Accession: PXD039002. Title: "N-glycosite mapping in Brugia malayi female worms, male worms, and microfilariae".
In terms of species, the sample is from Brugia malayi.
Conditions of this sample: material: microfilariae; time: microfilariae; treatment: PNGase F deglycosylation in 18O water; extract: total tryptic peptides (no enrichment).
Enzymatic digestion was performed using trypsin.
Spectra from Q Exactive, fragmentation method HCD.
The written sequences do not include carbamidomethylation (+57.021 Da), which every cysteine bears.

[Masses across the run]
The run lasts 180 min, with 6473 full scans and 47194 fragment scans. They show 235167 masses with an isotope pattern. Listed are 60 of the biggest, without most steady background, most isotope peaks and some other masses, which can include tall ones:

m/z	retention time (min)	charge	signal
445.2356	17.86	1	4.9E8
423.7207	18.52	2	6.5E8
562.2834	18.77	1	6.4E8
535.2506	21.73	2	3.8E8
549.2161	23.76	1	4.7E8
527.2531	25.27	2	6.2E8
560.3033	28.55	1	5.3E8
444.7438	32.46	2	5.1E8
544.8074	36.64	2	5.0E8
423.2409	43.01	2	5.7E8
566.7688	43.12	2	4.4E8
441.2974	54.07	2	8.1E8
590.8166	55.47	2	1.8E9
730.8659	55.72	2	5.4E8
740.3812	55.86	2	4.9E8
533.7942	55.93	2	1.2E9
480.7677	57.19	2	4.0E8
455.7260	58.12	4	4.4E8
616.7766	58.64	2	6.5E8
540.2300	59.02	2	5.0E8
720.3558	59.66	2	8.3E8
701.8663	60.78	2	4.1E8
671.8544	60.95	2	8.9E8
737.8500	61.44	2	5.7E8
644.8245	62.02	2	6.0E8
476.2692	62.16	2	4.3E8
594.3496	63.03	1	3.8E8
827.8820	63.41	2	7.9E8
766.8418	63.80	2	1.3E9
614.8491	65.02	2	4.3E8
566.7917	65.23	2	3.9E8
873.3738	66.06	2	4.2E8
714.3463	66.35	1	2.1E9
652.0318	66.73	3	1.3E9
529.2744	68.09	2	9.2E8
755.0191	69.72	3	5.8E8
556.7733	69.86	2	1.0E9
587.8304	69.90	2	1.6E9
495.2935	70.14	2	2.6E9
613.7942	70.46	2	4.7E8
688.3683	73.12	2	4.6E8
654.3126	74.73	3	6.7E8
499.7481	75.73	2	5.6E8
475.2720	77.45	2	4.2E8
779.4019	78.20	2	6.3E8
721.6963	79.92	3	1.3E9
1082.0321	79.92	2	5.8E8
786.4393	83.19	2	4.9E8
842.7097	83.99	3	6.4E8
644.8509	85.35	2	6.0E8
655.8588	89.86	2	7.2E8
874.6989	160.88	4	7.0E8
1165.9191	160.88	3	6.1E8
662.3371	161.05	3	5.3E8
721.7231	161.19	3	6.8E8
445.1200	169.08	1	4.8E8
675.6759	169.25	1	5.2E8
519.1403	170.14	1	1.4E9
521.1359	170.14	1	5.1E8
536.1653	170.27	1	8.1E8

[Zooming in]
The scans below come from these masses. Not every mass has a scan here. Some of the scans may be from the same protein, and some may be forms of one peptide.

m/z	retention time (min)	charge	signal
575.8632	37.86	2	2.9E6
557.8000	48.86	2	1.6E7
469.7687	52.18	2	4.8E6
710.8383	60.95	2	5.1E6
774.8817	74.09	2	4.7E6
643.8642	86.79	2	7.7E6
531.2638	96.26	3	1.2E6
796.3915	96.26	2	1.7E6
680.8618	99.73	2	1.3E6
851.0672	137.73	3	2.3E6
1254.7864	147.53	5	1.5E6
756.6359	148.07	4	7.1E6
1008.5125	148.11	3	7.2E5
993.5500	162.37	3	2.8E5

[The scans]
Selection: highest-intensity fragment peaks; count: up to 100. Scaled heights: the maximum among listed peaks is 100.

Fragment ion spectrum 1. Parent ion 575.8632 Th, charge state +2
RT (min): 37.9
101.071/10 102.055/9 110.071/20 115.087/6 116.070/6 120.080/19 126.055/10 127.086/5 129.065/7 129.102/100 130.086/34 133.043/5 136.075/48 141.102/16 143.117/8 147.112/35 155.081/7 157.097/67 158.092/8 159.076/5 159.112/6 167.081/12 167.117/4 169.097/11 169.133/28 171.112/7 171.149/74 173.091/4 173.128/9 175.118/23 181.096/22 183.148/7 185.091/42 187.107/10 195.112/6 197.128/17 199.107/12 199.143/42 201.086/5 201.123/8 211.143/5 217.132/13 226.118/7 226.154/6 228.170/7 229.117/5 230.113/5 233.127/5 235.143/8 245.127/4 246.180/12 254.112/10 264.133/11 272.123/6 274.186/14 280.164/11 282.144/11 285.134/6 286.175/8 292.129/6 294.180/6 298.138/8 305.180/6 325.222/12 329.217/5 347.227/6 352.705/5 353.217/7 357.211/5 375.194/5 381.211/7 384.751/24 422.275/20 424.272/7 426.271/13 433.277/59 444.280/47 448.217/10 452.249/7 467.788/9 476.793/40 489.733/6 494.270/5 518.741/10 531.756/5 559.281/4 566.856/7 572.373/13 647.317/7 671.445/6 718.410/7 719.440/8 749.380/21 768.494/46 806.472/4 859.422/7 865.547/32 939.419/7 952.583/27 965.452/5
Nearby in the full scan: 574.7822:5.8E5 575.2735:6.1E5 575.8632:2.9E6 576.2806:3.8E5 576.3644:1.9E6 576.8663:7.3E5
First choice: VVSPPVKPTVK
Probability correct: 0.99
Peak assignments:
129.102	y(1)-H2O
171.149	a(2)
433.277	y(8)(2+)
444.280	y(4)
768.494	y(7)
199.143	b(2)
476.793	y(9)(2+)
147.112	y(1)
130.086	y(1)-NH3
865.547	y(8)
952.583	y(9)
384.751	y(7)(2+)
422.275	int(PPVK)
426.271	y(4)-H2O
572.373	y(5)
246.180	y(2)
325.222	int(PVK)
264.133	int(SPP-H2O)
282.144	int(SPP)
467.788	y(9)-H2O(2+)
286.175	b(3)
228.170	y(2)-H2O
566.856	parent-H2O(2+)
424.272	y(8)-H2O(2+)
381.211	int(VSPP)
347.227	y(3)
294.180	int(PPV)
671.445	y(6)
329.217	y(3)-H2O

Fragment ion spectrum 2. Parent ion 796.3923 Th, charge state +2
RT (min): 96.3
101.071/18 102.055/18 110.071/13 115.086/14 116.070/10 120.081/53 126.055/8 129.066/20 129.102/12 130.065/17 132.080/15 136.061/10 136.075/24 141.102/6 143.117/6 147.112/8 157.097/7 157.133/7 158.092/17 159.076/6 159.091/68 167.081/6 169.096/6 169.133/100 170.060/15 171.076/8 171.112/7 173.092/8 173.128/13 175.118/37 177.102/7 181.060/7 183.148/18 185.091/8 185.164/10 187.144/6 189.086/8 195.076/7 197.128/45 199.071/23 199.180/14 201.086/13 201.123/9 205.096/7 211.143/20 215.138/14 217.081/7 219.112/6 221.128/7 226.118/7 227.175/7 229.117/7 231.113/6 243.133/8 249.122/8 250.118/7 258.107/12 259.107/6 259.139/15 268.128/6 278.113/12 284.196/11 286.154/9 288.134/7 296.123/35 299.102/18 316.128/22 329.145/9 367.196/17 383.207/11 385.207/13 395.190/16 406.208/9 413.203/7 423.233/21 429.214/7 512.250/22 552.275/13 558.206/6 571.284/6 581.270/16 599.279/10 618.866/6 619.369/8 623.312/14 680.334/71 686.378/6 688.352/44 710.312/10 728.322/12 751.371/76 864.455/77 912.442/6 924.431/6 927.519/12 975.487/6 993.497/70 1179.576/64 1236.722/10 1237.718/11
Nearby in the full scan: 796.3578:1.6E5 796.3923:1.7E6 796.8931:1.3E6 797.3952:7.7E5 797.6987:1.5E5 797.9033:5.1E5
First choice: ESPVWEIAGAEFTR
Probability correct: 0.99
Peak assignments:
169.133	int(PV-CO)
864.455	y(8)
751.371	y(7)
680.334	y(6)
993.497	y(9)
159.091	Imm-W
1179.576	y(10)
120.081	Imm-F
197.128	int(PV)
688.352	y(12)(2+)
175.118	y(1)
296.123	b(3)-H2O
199.071	b(2)-H2O
512.250	int(PVWE)
316.128	int(WE)
423.233	y(3)
129.066	int(AG)
102.055	a(1)
101.071	int(AG-CO)
158.092	y(1)-NH3
581.270	b(5)-H2O
395.190	b(4)-H2O
259.139	y(2)-NH3
215.138	int(EI-CO)
623.312	y(5)
201.086	int(AE)
385.207	a(4)
552.275	y(4)
258.107	int(GAE)
728.322	b(6)
383.207	int(PVW)
710.312	b(6)-H2O
599.279	b(5)
406.208	y(3)-NH3
329.145	int(AGAE)
286.154	int(VW)
185.091	int(SP)
249.122	int(FT)
243.133	int(EI)
189.086	a(2)
173.092	int(AE-CO)
413.203	b(4)
429.214	int(WEI)
217.081	b(2)
157.097	int(SP-CO)
221.128	int(FT-CO)
288.134	int(WE-CO)
167.081	int(SP-H2O)
231.113	int(FT-H2O)
912.442	b(8)
571.284	a(5)
975.487	y(9)-H2O

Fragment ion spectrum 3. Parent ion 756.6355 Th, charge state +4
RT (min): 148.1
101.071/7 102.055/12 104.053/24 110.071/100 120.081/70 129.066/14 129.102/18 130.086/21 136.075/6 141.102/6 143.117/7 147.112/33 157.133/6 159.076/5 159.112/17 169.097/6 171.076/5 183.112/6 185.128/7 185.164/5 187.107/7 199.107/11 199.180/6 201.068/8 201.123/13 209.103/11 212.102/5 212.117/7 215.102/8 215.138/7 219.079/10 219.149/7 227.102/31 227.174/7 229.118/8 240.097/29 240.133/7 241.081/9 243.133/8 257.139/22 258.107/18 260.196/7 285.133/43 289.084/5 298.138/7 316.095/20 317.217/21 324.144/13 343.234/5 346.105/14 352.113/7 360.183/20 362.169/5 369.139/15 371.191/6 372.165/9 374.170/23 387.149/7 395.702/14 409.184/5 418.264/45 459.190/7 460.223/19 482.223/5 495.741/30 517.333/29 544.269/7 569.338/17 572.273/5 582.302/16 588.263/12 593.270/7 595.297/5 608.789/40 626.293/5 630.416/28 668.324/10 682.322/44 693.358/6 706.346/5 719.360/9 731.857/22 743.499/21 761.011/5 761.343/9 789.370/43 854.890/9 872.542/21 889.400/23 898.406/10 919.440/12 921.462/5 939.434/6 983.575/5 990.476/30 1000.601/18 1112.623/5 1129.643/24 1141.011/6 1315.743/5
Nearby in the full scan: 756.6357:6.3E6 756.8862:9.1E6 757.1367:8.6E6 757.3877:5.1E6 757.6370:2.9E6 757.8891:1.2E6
First choice: HFSPIHAEAPEFVDMSVEQEILVTGIK
Probability correct: 0.99
Peak assignments:
110.071	Imm-H
120.081	Imm-F
418.264	y(4)
682.322	b(12)(2+)
285.133	b(2)
789.370	b(14)(2+)
608.789	b(11)(2+)
147.112	y(1)
227.102	int(PE)
495.741	b(9)(2+)
990.476	b(9)
240.097	int(EQ-H2O)
517.333	y(5)
630.416	y(6)
1129.643	y(10)
104.053	Imm-M
889.400	b(16)-H2O(2+)
374.170	int(PEF)
731.857	b(13)(2+)
257.139	a(2)
872.542	y(8)
743.499	y(7)
317.217	y(3)
130.086	y(1)-NH3
360.183	b(6)(2+)
460.223	b(8)(2+)
258.107	int(EQ)
129.102	y(1)-H2O
1000.601	y(9)
159.112	y(3)(2+)
582.302	b(5)
369.139	int(EQE-H2O)
395.702	b(7)(2+)
201.123	y(4)-NH3(2+)
102.055	Imm-E
919.440	b(8)
588.263	int(PEFVD)
209.103	int(HA)
199.107	int(PE-CO)
898.406	b(16)(2+)
219.079	int(MS)
719.360	b(6)
372.165	b(3)
854.890	b(15)(2+)
761.343	b(20)(3+) iso1
243.133	int(EI)
215.102	int(VD)
201.068	int(MS-H2O)
229.118	int(VE)
260.196	y(2)
215.138	int(EI-CO)
298.138	int(EAP)
101.071	Imm-Q
227.174	int(IL)
187.107	int(SV)
544.269	b(10)(2+)
387.149	int(EQE)
1141.011	b(20)(2+)
371.191	int(QEI)
199.180	int(IL-CO)
169.097	int(AP)
141.102	int(AP-CO)
983.575	y(9)-NH3
761.011	b(20)(3+)
409.184	int(HAEA)
362.169	int(FVD)
1315.743	y(12)
1112.623	y(10)-NH3
159.076	int(TG)

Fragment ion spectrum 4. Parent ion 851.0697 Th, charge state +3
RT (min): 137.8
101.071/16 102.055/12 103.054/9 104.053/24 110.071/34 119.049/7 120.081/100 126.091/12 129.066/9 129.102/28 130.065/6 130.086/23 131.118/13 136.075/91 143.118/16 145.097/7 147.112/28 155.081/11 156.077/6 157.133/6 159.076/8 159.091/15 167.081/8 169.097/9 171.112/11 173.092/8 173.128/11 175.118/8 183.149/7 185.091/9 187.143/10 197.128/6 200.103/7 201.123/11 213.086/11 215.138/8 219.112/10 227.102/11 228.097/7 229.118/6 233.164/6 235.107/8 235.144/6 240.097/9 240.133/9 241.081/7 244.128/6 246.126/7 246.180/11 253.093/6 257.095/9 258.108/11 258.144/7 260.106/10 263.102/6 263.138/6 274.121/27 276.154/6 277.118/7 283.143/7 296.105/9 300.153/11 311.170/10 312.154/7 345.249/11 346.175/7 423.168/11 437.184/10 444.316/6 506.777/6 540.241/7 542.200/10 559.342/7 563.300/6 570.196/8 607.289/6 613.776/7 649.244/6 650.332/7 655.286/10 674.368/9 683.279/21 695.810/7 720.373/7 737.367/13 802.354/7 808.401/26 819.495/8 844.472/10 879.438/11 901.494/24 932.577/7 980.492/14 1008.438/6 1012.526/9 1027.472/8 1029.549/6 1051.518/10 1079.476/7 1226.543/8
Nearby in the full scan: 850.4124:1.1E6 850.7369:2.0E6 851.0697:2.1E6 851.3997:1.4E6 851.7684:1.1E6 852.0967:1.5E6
First choice: GEMDHLPEVAFYMQGGIDDVVVK with an M+2 precursor
Probability correct: 0.50
Next best: GEMDHLPEVAFYMQ[Deamidated]GGIDDVVVK with an M+1 precursor - 0.40
A deamidated peptide is hard to tell from a heavier isotope of the unmodified one.
Peak assignments, assuming the first:
120.081	Imm-F
136.075	Imm-Y
110.071	Imm-H
129.102	y(1)-H2O
147.112	y(1)
901.494	y(9)
104.053	Imm-M
130.086	y(1)-NH3
683.279	b(6)
101.071	Imm-Q
143.118	int(VA-CO)
102.055	Imm-E
345.249	y(3)
227.102	int(PE)
201.123	int(EV-CO)
300.153	int(EVA)
173.128	y(3)(2+)
423.168	int(YMQ)
246.180	y(2)
171.112	int(VA)
219.112	int(AF)
655.286	a(6)
542.200	a(5)
260.106	int(MQ)
844.472	y(8)
1012.526	y(10)-NH3
674.368	y(6)
570.196	b(5)
1226.543	b(11)
159.076	a(2)
1079.476	b(10)
559.342	y(5)
540.241	b(10)(2+)
613.776	b(11)(2+)
1029.549	y(10)
1008.438	b(9)
444.316	y(4)
229.118	int(EV)
253.093	int(DH)

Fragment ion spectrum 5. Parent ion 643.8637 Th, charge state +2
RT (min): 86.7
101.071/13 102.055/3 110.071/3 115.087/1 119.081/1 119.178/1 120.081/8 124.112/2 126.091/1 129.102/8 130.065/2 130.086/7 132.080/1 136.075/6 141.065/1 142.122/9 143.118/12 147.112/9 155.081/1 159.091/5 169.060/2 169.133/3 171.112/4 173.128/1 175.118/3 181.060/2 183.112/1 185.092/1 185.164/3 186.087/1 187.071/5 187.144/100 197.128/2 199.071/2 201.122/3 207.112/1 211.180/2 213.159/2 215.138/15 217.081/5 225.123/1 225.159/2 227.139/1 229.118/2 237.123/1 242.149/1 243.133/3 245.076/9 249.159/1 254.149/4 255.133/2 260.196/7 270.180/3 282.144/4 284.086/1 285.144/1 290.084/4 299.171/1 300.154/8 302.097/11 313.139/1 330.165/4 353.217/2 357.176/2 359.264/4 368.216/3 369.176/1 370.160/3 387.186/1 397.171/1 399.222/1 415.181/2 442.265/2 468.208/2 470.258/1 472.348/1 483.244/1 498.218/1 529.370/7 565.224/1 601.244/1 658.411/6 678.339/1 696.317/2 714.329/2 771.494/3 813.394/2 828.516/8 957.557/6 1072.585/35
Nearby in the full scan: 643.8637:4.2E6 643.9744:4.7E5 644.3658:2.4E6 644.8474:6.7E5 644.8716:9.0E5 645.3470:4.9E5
First choice: TIDEGLEGLVLK
Probability correct: 0.99
Peak assignments:
187.144	a(2)
1072.585	y(10)
215.138	b(2)
143.118	int(GL-CO)
302.097	int(DEG)
245.076	int(DE)
147.112	y(1)
828.516	y(8)
300.154	int(EGL)
129.102	y(1)-H2O
260.196	y(2)
529.370	y(5)
130.086	y(1)-NH3
957.557	y(9)
658.411	y(6)
187.071	int(EG)
217.081	int(DE-CO)
330.165	b(3)
171.112	int(GL)
359.264	y(3)
282.144	int(EGL-H2O)
243.133	int(LE)
102.055	Imm-E
185.164	int(LV-CO)
771.494	y(7)
201.122	int(ID-CO)
270.180	int(GLV)
169.060	int(EG-H2O)
213.159	int(LV)
415.181	int(IDEG)
229.118	int(ID)
197.128	b(2)-H2O
357.176	int(GLEG)
472.348	y(4)
284.086	int(DEG-H2O)
498.218	b(5)-H2O
399.222	int(EGLV)
225.123	int(LE-H2O)

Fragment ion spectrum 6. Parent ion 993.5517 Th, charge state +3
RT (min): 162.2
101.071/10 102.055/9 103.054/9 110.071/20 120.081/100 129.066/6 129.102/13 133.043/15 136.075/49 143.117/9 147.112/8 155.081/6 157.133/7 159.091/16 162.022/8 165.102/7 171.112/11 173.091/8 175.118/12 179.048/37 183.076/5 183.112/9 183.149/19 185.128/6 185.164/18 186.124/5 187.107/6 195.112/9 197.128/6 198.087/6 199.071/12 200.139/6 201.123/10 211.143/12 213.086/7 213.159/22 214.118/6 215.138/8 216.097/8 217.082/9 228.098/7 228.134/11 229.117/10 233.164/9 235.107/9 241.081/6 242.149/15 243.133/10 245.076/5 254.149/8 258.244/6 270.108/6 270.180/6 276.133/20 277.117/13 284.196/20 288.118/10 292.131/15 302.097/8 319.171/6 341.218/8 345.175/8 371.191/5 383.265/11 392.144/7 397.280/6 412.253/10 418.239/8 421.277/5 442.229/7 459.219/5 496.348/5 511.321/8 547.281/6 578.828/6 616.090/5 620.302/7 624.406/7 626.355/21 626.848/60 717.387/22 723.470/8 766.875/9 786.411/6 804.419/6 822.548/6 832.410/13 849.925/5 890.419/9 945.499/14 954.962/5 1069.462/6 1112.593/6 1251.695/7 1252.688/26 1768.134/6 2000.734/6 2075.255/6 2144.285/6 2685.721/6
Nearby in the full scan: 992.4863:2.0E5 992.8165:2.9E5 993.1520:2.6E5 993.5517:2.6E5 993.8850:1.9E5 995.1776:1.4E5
First choice: IVAVIGAVVDVQFDEGLPPILN[Deamidated]GLEVSGR with an M+1 precursor
Probability correct: 0.90
Peak assignments:
120.081	Imm-F
626.848	y(12)(2+)
1252.688	y(12)
717.387	y(7)
213.159	b(2)
284.196	b(3)
185.164	a(2)
242.149	int(IGA)
945.499	y(9)
832.410	y(8)
175.118	y(1)
228.134	int(GAV)
383.265	b(4)
101.071	Imm-Q
102.055	Imm-E
341.218	int(AVIG)
418.239	y(4)
302.097	int(DEG)
723.470	b(8)
624.406	b(7)
392.144	int(FDE)
442.229	int(VDVQ)
547.281	y(5)
270.180	int(VAV)
822.548	b(9)
319.171	y(3)
421.277	int(LPPI)
496.348	b(5)

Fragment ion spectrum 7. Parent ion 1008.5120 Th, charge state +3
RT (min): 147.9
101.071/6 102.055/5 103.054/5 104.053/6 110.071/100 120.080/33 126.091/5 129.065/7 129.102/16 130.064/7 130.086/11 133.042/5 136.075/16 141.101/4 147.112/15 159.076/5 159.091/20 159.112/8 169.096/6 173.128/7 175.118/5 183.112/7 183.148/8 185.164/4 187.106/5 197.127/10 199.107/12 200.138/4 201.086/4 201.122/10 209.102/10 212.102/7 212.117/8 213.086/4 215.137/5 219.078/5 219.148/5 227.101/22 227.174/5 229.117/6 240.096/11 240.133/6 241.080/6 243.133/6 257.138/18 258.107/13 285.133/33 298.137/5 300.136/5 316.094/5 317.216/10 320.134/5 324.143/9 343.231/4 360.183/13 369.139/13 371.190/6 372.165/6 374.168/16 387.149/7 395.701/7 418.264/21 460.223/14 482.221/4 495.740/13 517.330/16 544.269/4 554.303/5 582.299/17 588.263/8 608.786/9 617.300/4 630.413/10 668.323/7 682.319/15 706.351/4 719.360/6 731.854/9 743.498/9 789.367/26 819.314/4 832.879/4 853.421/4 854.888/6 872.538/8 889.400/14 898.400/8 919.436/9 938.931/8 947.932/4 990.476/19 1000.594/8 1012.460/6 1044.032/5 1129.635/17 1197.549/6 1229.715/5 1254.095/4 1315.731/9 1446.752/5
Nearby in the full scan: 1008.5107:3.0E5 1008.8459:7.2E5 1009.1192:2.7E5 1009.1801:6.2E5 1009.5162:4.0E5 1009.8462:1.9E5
The same neutral mass as scan 3, at another charge and at about the same time. The peaks in common include that scan's y(4), y(5), y(6), y(7), y(8), y(9), y(10) and y(12).
First choice: HFSPIHAEAPEFVDMSVEQEILVTGIK
Probability correct: 0.99
Peak assignments:
110.071	Imm-H
285.133	b(2)
120.080	Imm-F
789.367	b(14)(2+)
227.101	int(PE)
418.264	y(4)
990.476	b(9)
257.138	a(2)
582.299	b(5)
1129.635	y(10)
517.330	y(5)
374.168	int(PEF)
129.102	y(1)-H2O
147.112	y(1)
682.319	b(12)(2+)
889.400	b(16)-H2O(2+)
460.223	b(8)(2+)
258.107	int(EQ)
369.139	int(EQE-H2O)
495.740	b(9)(2+)
360.183	b(6)(2+)
199.107	int(PE-CO)
240.096	int(EQ-H2O)
130.086	y(1)-NH3
630.413	y(6)
209.102	int(HA)
317.216	y(3)
201.122	y(4)-NH3(2+)
608.786	b(11)(2+)
1315.731	y(12)
743.498	y(7)
731.854	b(13)(2+)
919.436	b(8)
898.400	b(16)(2+)
872.538	y(8)
938.931	b(17)-H2O(2+)
588.263	int(PEFVD)
1000.594	y(9)
159.112	y(3)(2+)
395.701	b(7)(2+)
387.149	int(EQE)
1012.460	b(18)(2+)
104.053	Imm-M
854.888	b(15)(2+)
169.096	int(AP)
372.165	b(3)
101.071	Imm-Q
243.133	int(EI)
719.360	b(6)
371.190	int(QEI)
1197.549	b(21)(2+)
229.117	int(VE)
298.137	int(EAP)
102.055	Imm-E
219.078	int(MS)
227.174	int(IL)
554.303	a(5)
159.076	int(TG)
215.137	int(EI-CO)
1044.032	y(19)-H2O(2+)
187.106	int(SV)
141.101	int(AP-CO)
947.932	b(17)(2+)
201.086	int(AE)
544.269	b(10)(2+)
1254.095	b(22)(2+)

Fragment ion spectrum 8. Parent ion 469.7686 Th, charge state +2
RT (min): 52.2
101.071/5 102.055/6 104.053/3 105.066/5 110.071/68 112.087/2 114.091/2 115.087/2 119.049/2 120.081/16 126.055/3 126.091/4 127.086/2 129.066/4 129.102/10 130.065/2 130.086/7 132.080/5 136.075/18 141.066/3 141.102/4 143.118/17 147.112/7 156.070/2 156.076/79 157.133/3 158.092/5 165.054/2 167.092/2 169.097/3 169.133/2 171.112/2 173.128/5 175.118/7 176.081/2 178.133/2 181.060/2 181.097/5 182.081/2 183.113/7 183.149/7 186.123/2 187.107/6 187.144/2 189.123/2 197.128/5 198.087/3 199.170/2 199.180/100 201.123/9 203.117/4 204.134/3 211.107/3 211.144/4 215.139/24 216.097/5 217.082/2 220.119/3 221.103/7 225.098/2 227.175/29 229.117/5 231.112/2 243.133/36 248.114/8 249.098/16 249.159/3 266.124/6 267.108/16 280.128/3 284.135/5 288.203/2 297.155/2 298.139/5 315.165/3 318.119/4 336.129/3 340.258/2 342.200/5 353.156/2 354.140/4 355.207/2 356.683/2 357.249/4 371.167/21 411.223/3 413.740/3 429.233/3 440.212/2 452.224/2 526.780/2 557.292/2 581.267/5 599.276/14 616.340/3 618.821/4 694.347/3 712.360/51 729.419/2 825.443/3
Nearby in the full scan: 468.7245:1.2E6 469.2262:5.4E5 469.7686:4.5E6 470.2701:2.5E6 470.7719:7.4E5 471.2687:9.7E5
First choice: LILEVSQH
Probability correct: 0.99
Peak assignments:
199.180	a(2)
156.076	y(1)
110.071	Imm-H
712.360	y(6)
243.133	int(LE)
227.175	b(2)
215.139	int(LE-CO)
371.167	y(3)
267.108	y(2)-NH3
599.276	y(5)
201.123	int(EV-CO)
102.055	Imm-E
266.124	y(2)-H2O
187.107	int(VS)
342.200	int(LEV)
216.097	int(SQ)
101.071	Imm-Q
581.267	y(5)-H2O
284.135	y(2)
229.117	int(EV)
354.140	y(3)-NH3
198.087	int(SQ-H2O)
825.443	y(7)
211.107	int(EV-H2O)
429.233	int(LEVS)
694.347	y(6)-H2O
169.097	int(VS-H2O)
315.165	int(VSQ)
297.155	int(VSQ-H2O)
356.683	y(6)(2+)
340.258	b(3)
353.156	y(3)-H2O
452.224	y(4)-H2O

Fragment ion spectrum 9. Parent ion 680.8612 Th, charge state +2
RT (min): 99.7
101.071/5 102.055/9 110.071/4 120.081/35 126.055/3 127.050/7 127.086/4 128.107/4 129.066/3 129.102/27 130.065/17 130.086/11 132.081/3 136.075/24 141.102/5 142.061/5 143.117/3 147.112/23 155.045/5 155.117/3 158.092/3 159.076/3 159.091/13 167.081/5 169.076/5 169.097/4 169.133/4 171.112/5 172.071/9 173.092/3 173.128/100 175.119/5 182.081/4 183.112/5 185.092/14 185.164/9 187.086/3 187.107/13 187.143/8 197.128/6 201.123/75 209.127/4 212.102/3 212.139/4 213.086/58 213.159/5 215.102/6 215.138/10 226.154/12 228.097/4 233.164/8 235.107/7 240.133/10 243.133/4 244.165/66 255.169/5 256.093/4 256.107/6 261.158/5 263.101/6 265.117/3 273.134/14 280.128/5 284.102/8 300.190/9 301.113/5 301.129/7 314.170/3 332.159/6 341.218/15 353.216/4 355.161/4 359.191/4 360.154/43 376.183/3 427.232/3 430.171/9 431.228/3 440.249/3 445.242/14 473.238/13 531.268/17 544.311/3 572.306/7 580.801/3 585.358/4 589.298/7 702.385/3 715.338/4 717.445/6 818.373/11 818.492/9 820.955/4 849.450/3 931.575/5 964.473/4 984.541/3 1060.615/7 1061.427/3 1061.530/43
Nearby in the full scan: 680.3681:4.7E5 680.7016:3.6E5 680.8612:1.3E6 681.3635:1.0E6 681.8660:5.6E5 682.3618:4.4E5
First choice: SLVPDFIVMDPK
Probability correct: 0.99
Peak assignments:
173.128	a(2)
201.123	b(2)
244.165	y(2)
1061.530	y(9)
360.154	int(PDF)
120.081	Imm-F
129.102	y(1)-H2O
147.112	y(1)
531.268	y(9)(2+)
473.238	int(PDFI)
226.154	y(2)-H2O
130.086	y(1)-NH3
300.190	b(3)
572.306	int(PDFIV)
589.298	y(5)
183.112	b(2)-H2O
964.473	y(8)
359.191	y(3)
376.183	int(DFI)
580.801	y(10)(2+)
702.385	y(6)
849.450	y(7)

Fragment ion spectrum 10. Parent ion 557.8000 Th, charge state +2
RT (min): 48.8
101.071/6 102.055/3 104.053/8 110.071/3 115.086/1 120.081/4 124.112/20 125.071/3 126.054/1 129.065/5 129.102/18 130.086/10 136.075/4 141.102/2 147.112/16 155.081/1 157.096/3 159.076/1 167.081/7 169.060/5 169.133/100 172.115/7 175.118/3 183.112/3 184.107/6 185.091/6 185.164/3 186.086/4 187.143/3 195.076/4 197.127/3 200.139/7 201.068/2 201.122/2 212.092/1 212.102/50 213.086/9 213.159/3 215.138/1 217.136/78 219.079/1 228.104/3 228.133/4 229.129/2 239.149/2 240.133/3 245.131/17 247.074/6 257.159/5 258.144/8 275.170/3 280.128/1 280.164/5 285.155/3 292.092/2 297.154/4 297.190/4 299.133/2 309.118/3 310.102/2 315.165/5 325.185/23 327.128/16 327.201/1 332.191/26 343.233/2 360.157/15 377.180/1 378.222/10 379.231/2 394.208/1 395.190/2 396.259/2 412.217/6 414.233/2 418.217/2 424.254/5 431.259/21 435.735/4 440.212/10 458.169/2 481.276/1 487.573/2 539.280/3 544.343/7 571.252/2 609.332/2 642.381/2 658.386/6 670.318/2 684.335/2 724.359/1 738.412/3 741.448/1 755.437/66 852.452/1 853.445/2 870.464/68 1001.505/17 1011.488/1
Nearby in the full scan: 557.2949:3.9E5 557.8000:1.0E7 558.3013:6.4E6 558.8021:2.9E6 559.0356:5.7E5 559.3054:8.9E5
First choice: IMDPNIVGQK
Probability correct: 0.99
Peak assignments:
217.136	a(2)
870.464	y(8)
755.437	y(7)
212.102	int(PN)
332.191	y(3)
325.185	int(PNI)
431.259	y(4)
129.102	y(1)-H2O
1001.505	y(9)
245.131	b(2)
327.128	int(DPN)
147.112	y(1)
360.157	b(3)
440.212	int(DPNI)
130.086	y(1)-NH3
378.222	y(7)(2+)
213.086	int(DP)
258.144	y(2)-NH3
104.053	Imm-M
200.139	int(NI-CO)
544.343	y(5)
658.386	y(6)
184.107	int(PN-CO)
101.071	Imm-Q
247.074	int(MD)
185.091	int(DP-CO)
257.159	y(2)-H2O
424.254	int(PNIV)
315.165	y(3)-NH3
435.735	y(8)(2+)
186.086	int(GQ)
228.133	int(NI)
185.164	int(IV-CO)
285.155	int(VGQ)
213.159	int(IV)
738.412	y(7)-NH3
275.170	y(2)
157.096	int(VG)
414.233	y(4)-NH3
571.252	b(5)
684.335	b(6)
853.445	y(8)-NH3
458.169	int(MDPN)
609.332	int(PNIVGQ)
327.201	int(NIV)
219.079	int(MD-CO)
852.452	y(8)-H2O
481.276	int(PNIVG)

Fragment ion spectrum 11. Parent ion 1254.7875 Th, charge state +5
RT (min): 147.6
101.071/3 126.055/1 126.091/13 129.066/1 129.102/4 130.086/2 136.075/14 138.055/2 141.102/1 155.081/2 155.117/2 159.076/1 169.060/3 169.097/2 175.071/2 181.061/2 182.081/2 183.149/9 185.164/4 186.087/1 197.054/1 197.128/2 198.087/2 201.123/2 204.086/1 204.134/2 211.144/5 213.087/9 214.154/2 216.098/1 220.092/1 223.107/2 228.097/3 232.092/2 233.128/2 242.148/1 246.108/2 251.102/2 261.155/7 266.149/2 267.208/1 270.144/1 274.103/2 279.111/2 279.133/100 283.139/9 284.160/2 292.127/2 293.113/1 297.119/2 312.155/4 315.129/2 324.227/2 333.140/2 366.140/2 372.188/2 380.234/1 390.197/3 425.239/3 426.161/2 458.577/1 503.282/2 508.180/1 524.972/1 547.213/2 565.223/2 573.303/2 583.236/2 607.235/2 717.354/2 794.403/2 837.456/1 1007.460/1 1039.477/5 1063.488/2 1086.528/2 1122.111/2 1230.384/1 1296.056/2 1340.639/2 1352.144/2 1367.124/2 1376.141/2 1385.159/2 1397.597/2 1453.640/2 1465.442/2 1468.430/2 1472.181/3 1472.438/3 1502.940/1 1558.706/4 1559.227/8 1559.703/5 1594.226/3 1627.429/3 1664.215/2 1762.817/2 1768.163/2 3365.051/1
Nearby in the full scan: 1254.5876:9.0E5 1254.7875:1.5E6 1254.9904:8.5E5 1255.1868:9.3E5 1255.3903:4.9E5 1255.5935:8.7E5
First choice: none found

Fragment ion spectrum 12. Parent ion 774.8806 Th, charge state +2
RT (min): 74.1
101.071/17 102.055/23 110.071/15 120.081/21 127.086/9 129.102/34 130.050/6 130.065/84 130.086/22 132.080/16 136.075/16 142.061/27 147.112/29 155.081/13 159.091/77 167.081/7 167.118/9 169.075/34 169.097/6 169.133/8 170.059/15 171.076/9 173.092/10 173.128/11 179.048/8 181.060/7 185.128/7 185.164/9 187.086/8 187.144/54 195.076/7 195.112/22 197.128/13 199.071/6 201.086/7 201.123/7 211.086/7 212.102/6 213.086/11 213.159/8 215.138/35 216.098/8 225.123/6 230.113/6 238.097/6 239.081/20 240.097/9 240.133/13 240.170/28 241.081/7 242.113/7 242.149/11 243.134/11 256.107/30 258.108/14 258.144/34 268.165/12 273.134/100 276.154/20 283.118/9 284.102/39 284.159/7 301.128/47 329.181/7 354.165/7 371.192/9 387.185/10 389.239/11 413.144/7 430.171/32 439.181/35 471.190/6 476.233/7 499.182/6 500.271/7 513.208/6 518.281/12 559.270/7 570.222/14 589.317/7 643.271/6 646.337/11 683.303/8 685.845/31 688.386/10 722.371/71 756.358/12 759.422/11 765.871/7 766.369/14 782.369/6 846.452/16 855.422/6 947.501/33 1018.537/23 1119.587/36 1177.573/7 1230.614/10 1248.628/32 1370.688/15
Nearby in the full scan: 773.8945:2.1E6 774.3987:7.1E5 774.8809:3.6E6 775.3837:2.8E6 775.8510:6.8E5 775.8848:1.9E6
First choice: NWETATSLQELEK
Probability correct: 0.99
Peak assignments:
273.134	a(2)
159.091	Imm-W
301.128	b(2)
284.102	b(2)-NH3
1119.587	y(10)
129.102	y(1)-H2O
258.144	y(2)-H2O
947.501	y(8)
1248.628	y(11)
430.171	b(3)
147.112	y(1)
102.055	Imm-E
1018.537	y(9)
130.086	y(1)-NH3
276.154	y(2)
101.071	Imm-Q
846.452	y(7)
766.369	parent-NH3(2+)
518.281	y(4)
646.337	y(5)
759.422	y(6)
389.239	y(3)
1230.614	y(11)-H2O
371.192	int(LQE)
283.118	b(2)-H2O
765.871	parent-H2O(2+)
413.144	b(3)-NH3
329.181	int(SLQ)
500.271	y(4)-H2O
513.208	b(4)-H2O

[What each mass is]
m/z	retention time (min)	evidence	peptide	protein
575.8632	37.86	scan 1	VVSPPVKPTVK	bma-atp-2
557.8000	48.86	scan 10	IMDPNIVGQK	bma-atp-2
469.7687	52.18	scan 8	LILEVSQH	bma-atp-2
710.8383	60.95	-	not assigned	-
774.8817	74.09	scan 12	NWETATSLQELEK	DNA ligase 3 (A0A0H5S2N5)
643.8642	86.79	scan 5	TIDEGLEGLVLK	DNA ligase 3 (A0A0H5S2N5)
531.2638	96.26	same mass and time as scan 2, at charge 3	ESPVWEIAGAEFTR	DNA ligase 3 (A0A0H5S2N5)
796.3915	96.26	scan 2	ESPVWEIAGAEFTR	DNA ligase 3 (A0A0H5S2N5)
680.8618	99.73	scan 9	SLVPDFIVMDPK	DNA ligase 3 (A0A0H5S2N5)
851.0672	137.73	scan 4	GEMDHLPEVAFYMQGGIDDVVVK with an M+2 precursor (uncertain)	bma-atp-2
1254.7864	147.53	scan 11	not assigned	-
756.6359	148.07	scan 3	HFSPIHAEAPEFVDMSVEQEILVTGIK	bma-atp-2
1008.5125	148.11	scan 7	HFSPIHAEAPEFVDMSVEQEILVTGIK	bma-atp-2
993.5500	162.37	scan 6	IVAVIGAVVDVQFDEGLPPILN[Deamidated]GLEVSGR with an M+1 precursor	bma-atp-2

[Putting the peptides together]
- Scans 1, 3, 4, 6, 7, 8 and 10: 6 peptides of ATP synthase subunit beta (bma-atp-2, A0A0H5SQ34). These scans cover residues 67-77, 83-111, 115-122, 182-208, 427-436 and 517-539 of its 548 residues.
- Scans 2, 5, 9 and 12: 4 peptides of DNA ligase 3 (Bm4868, A0A0H5S2N5). These scans cover residues 581-592, 700-725 and 749-761 of its 833 residues.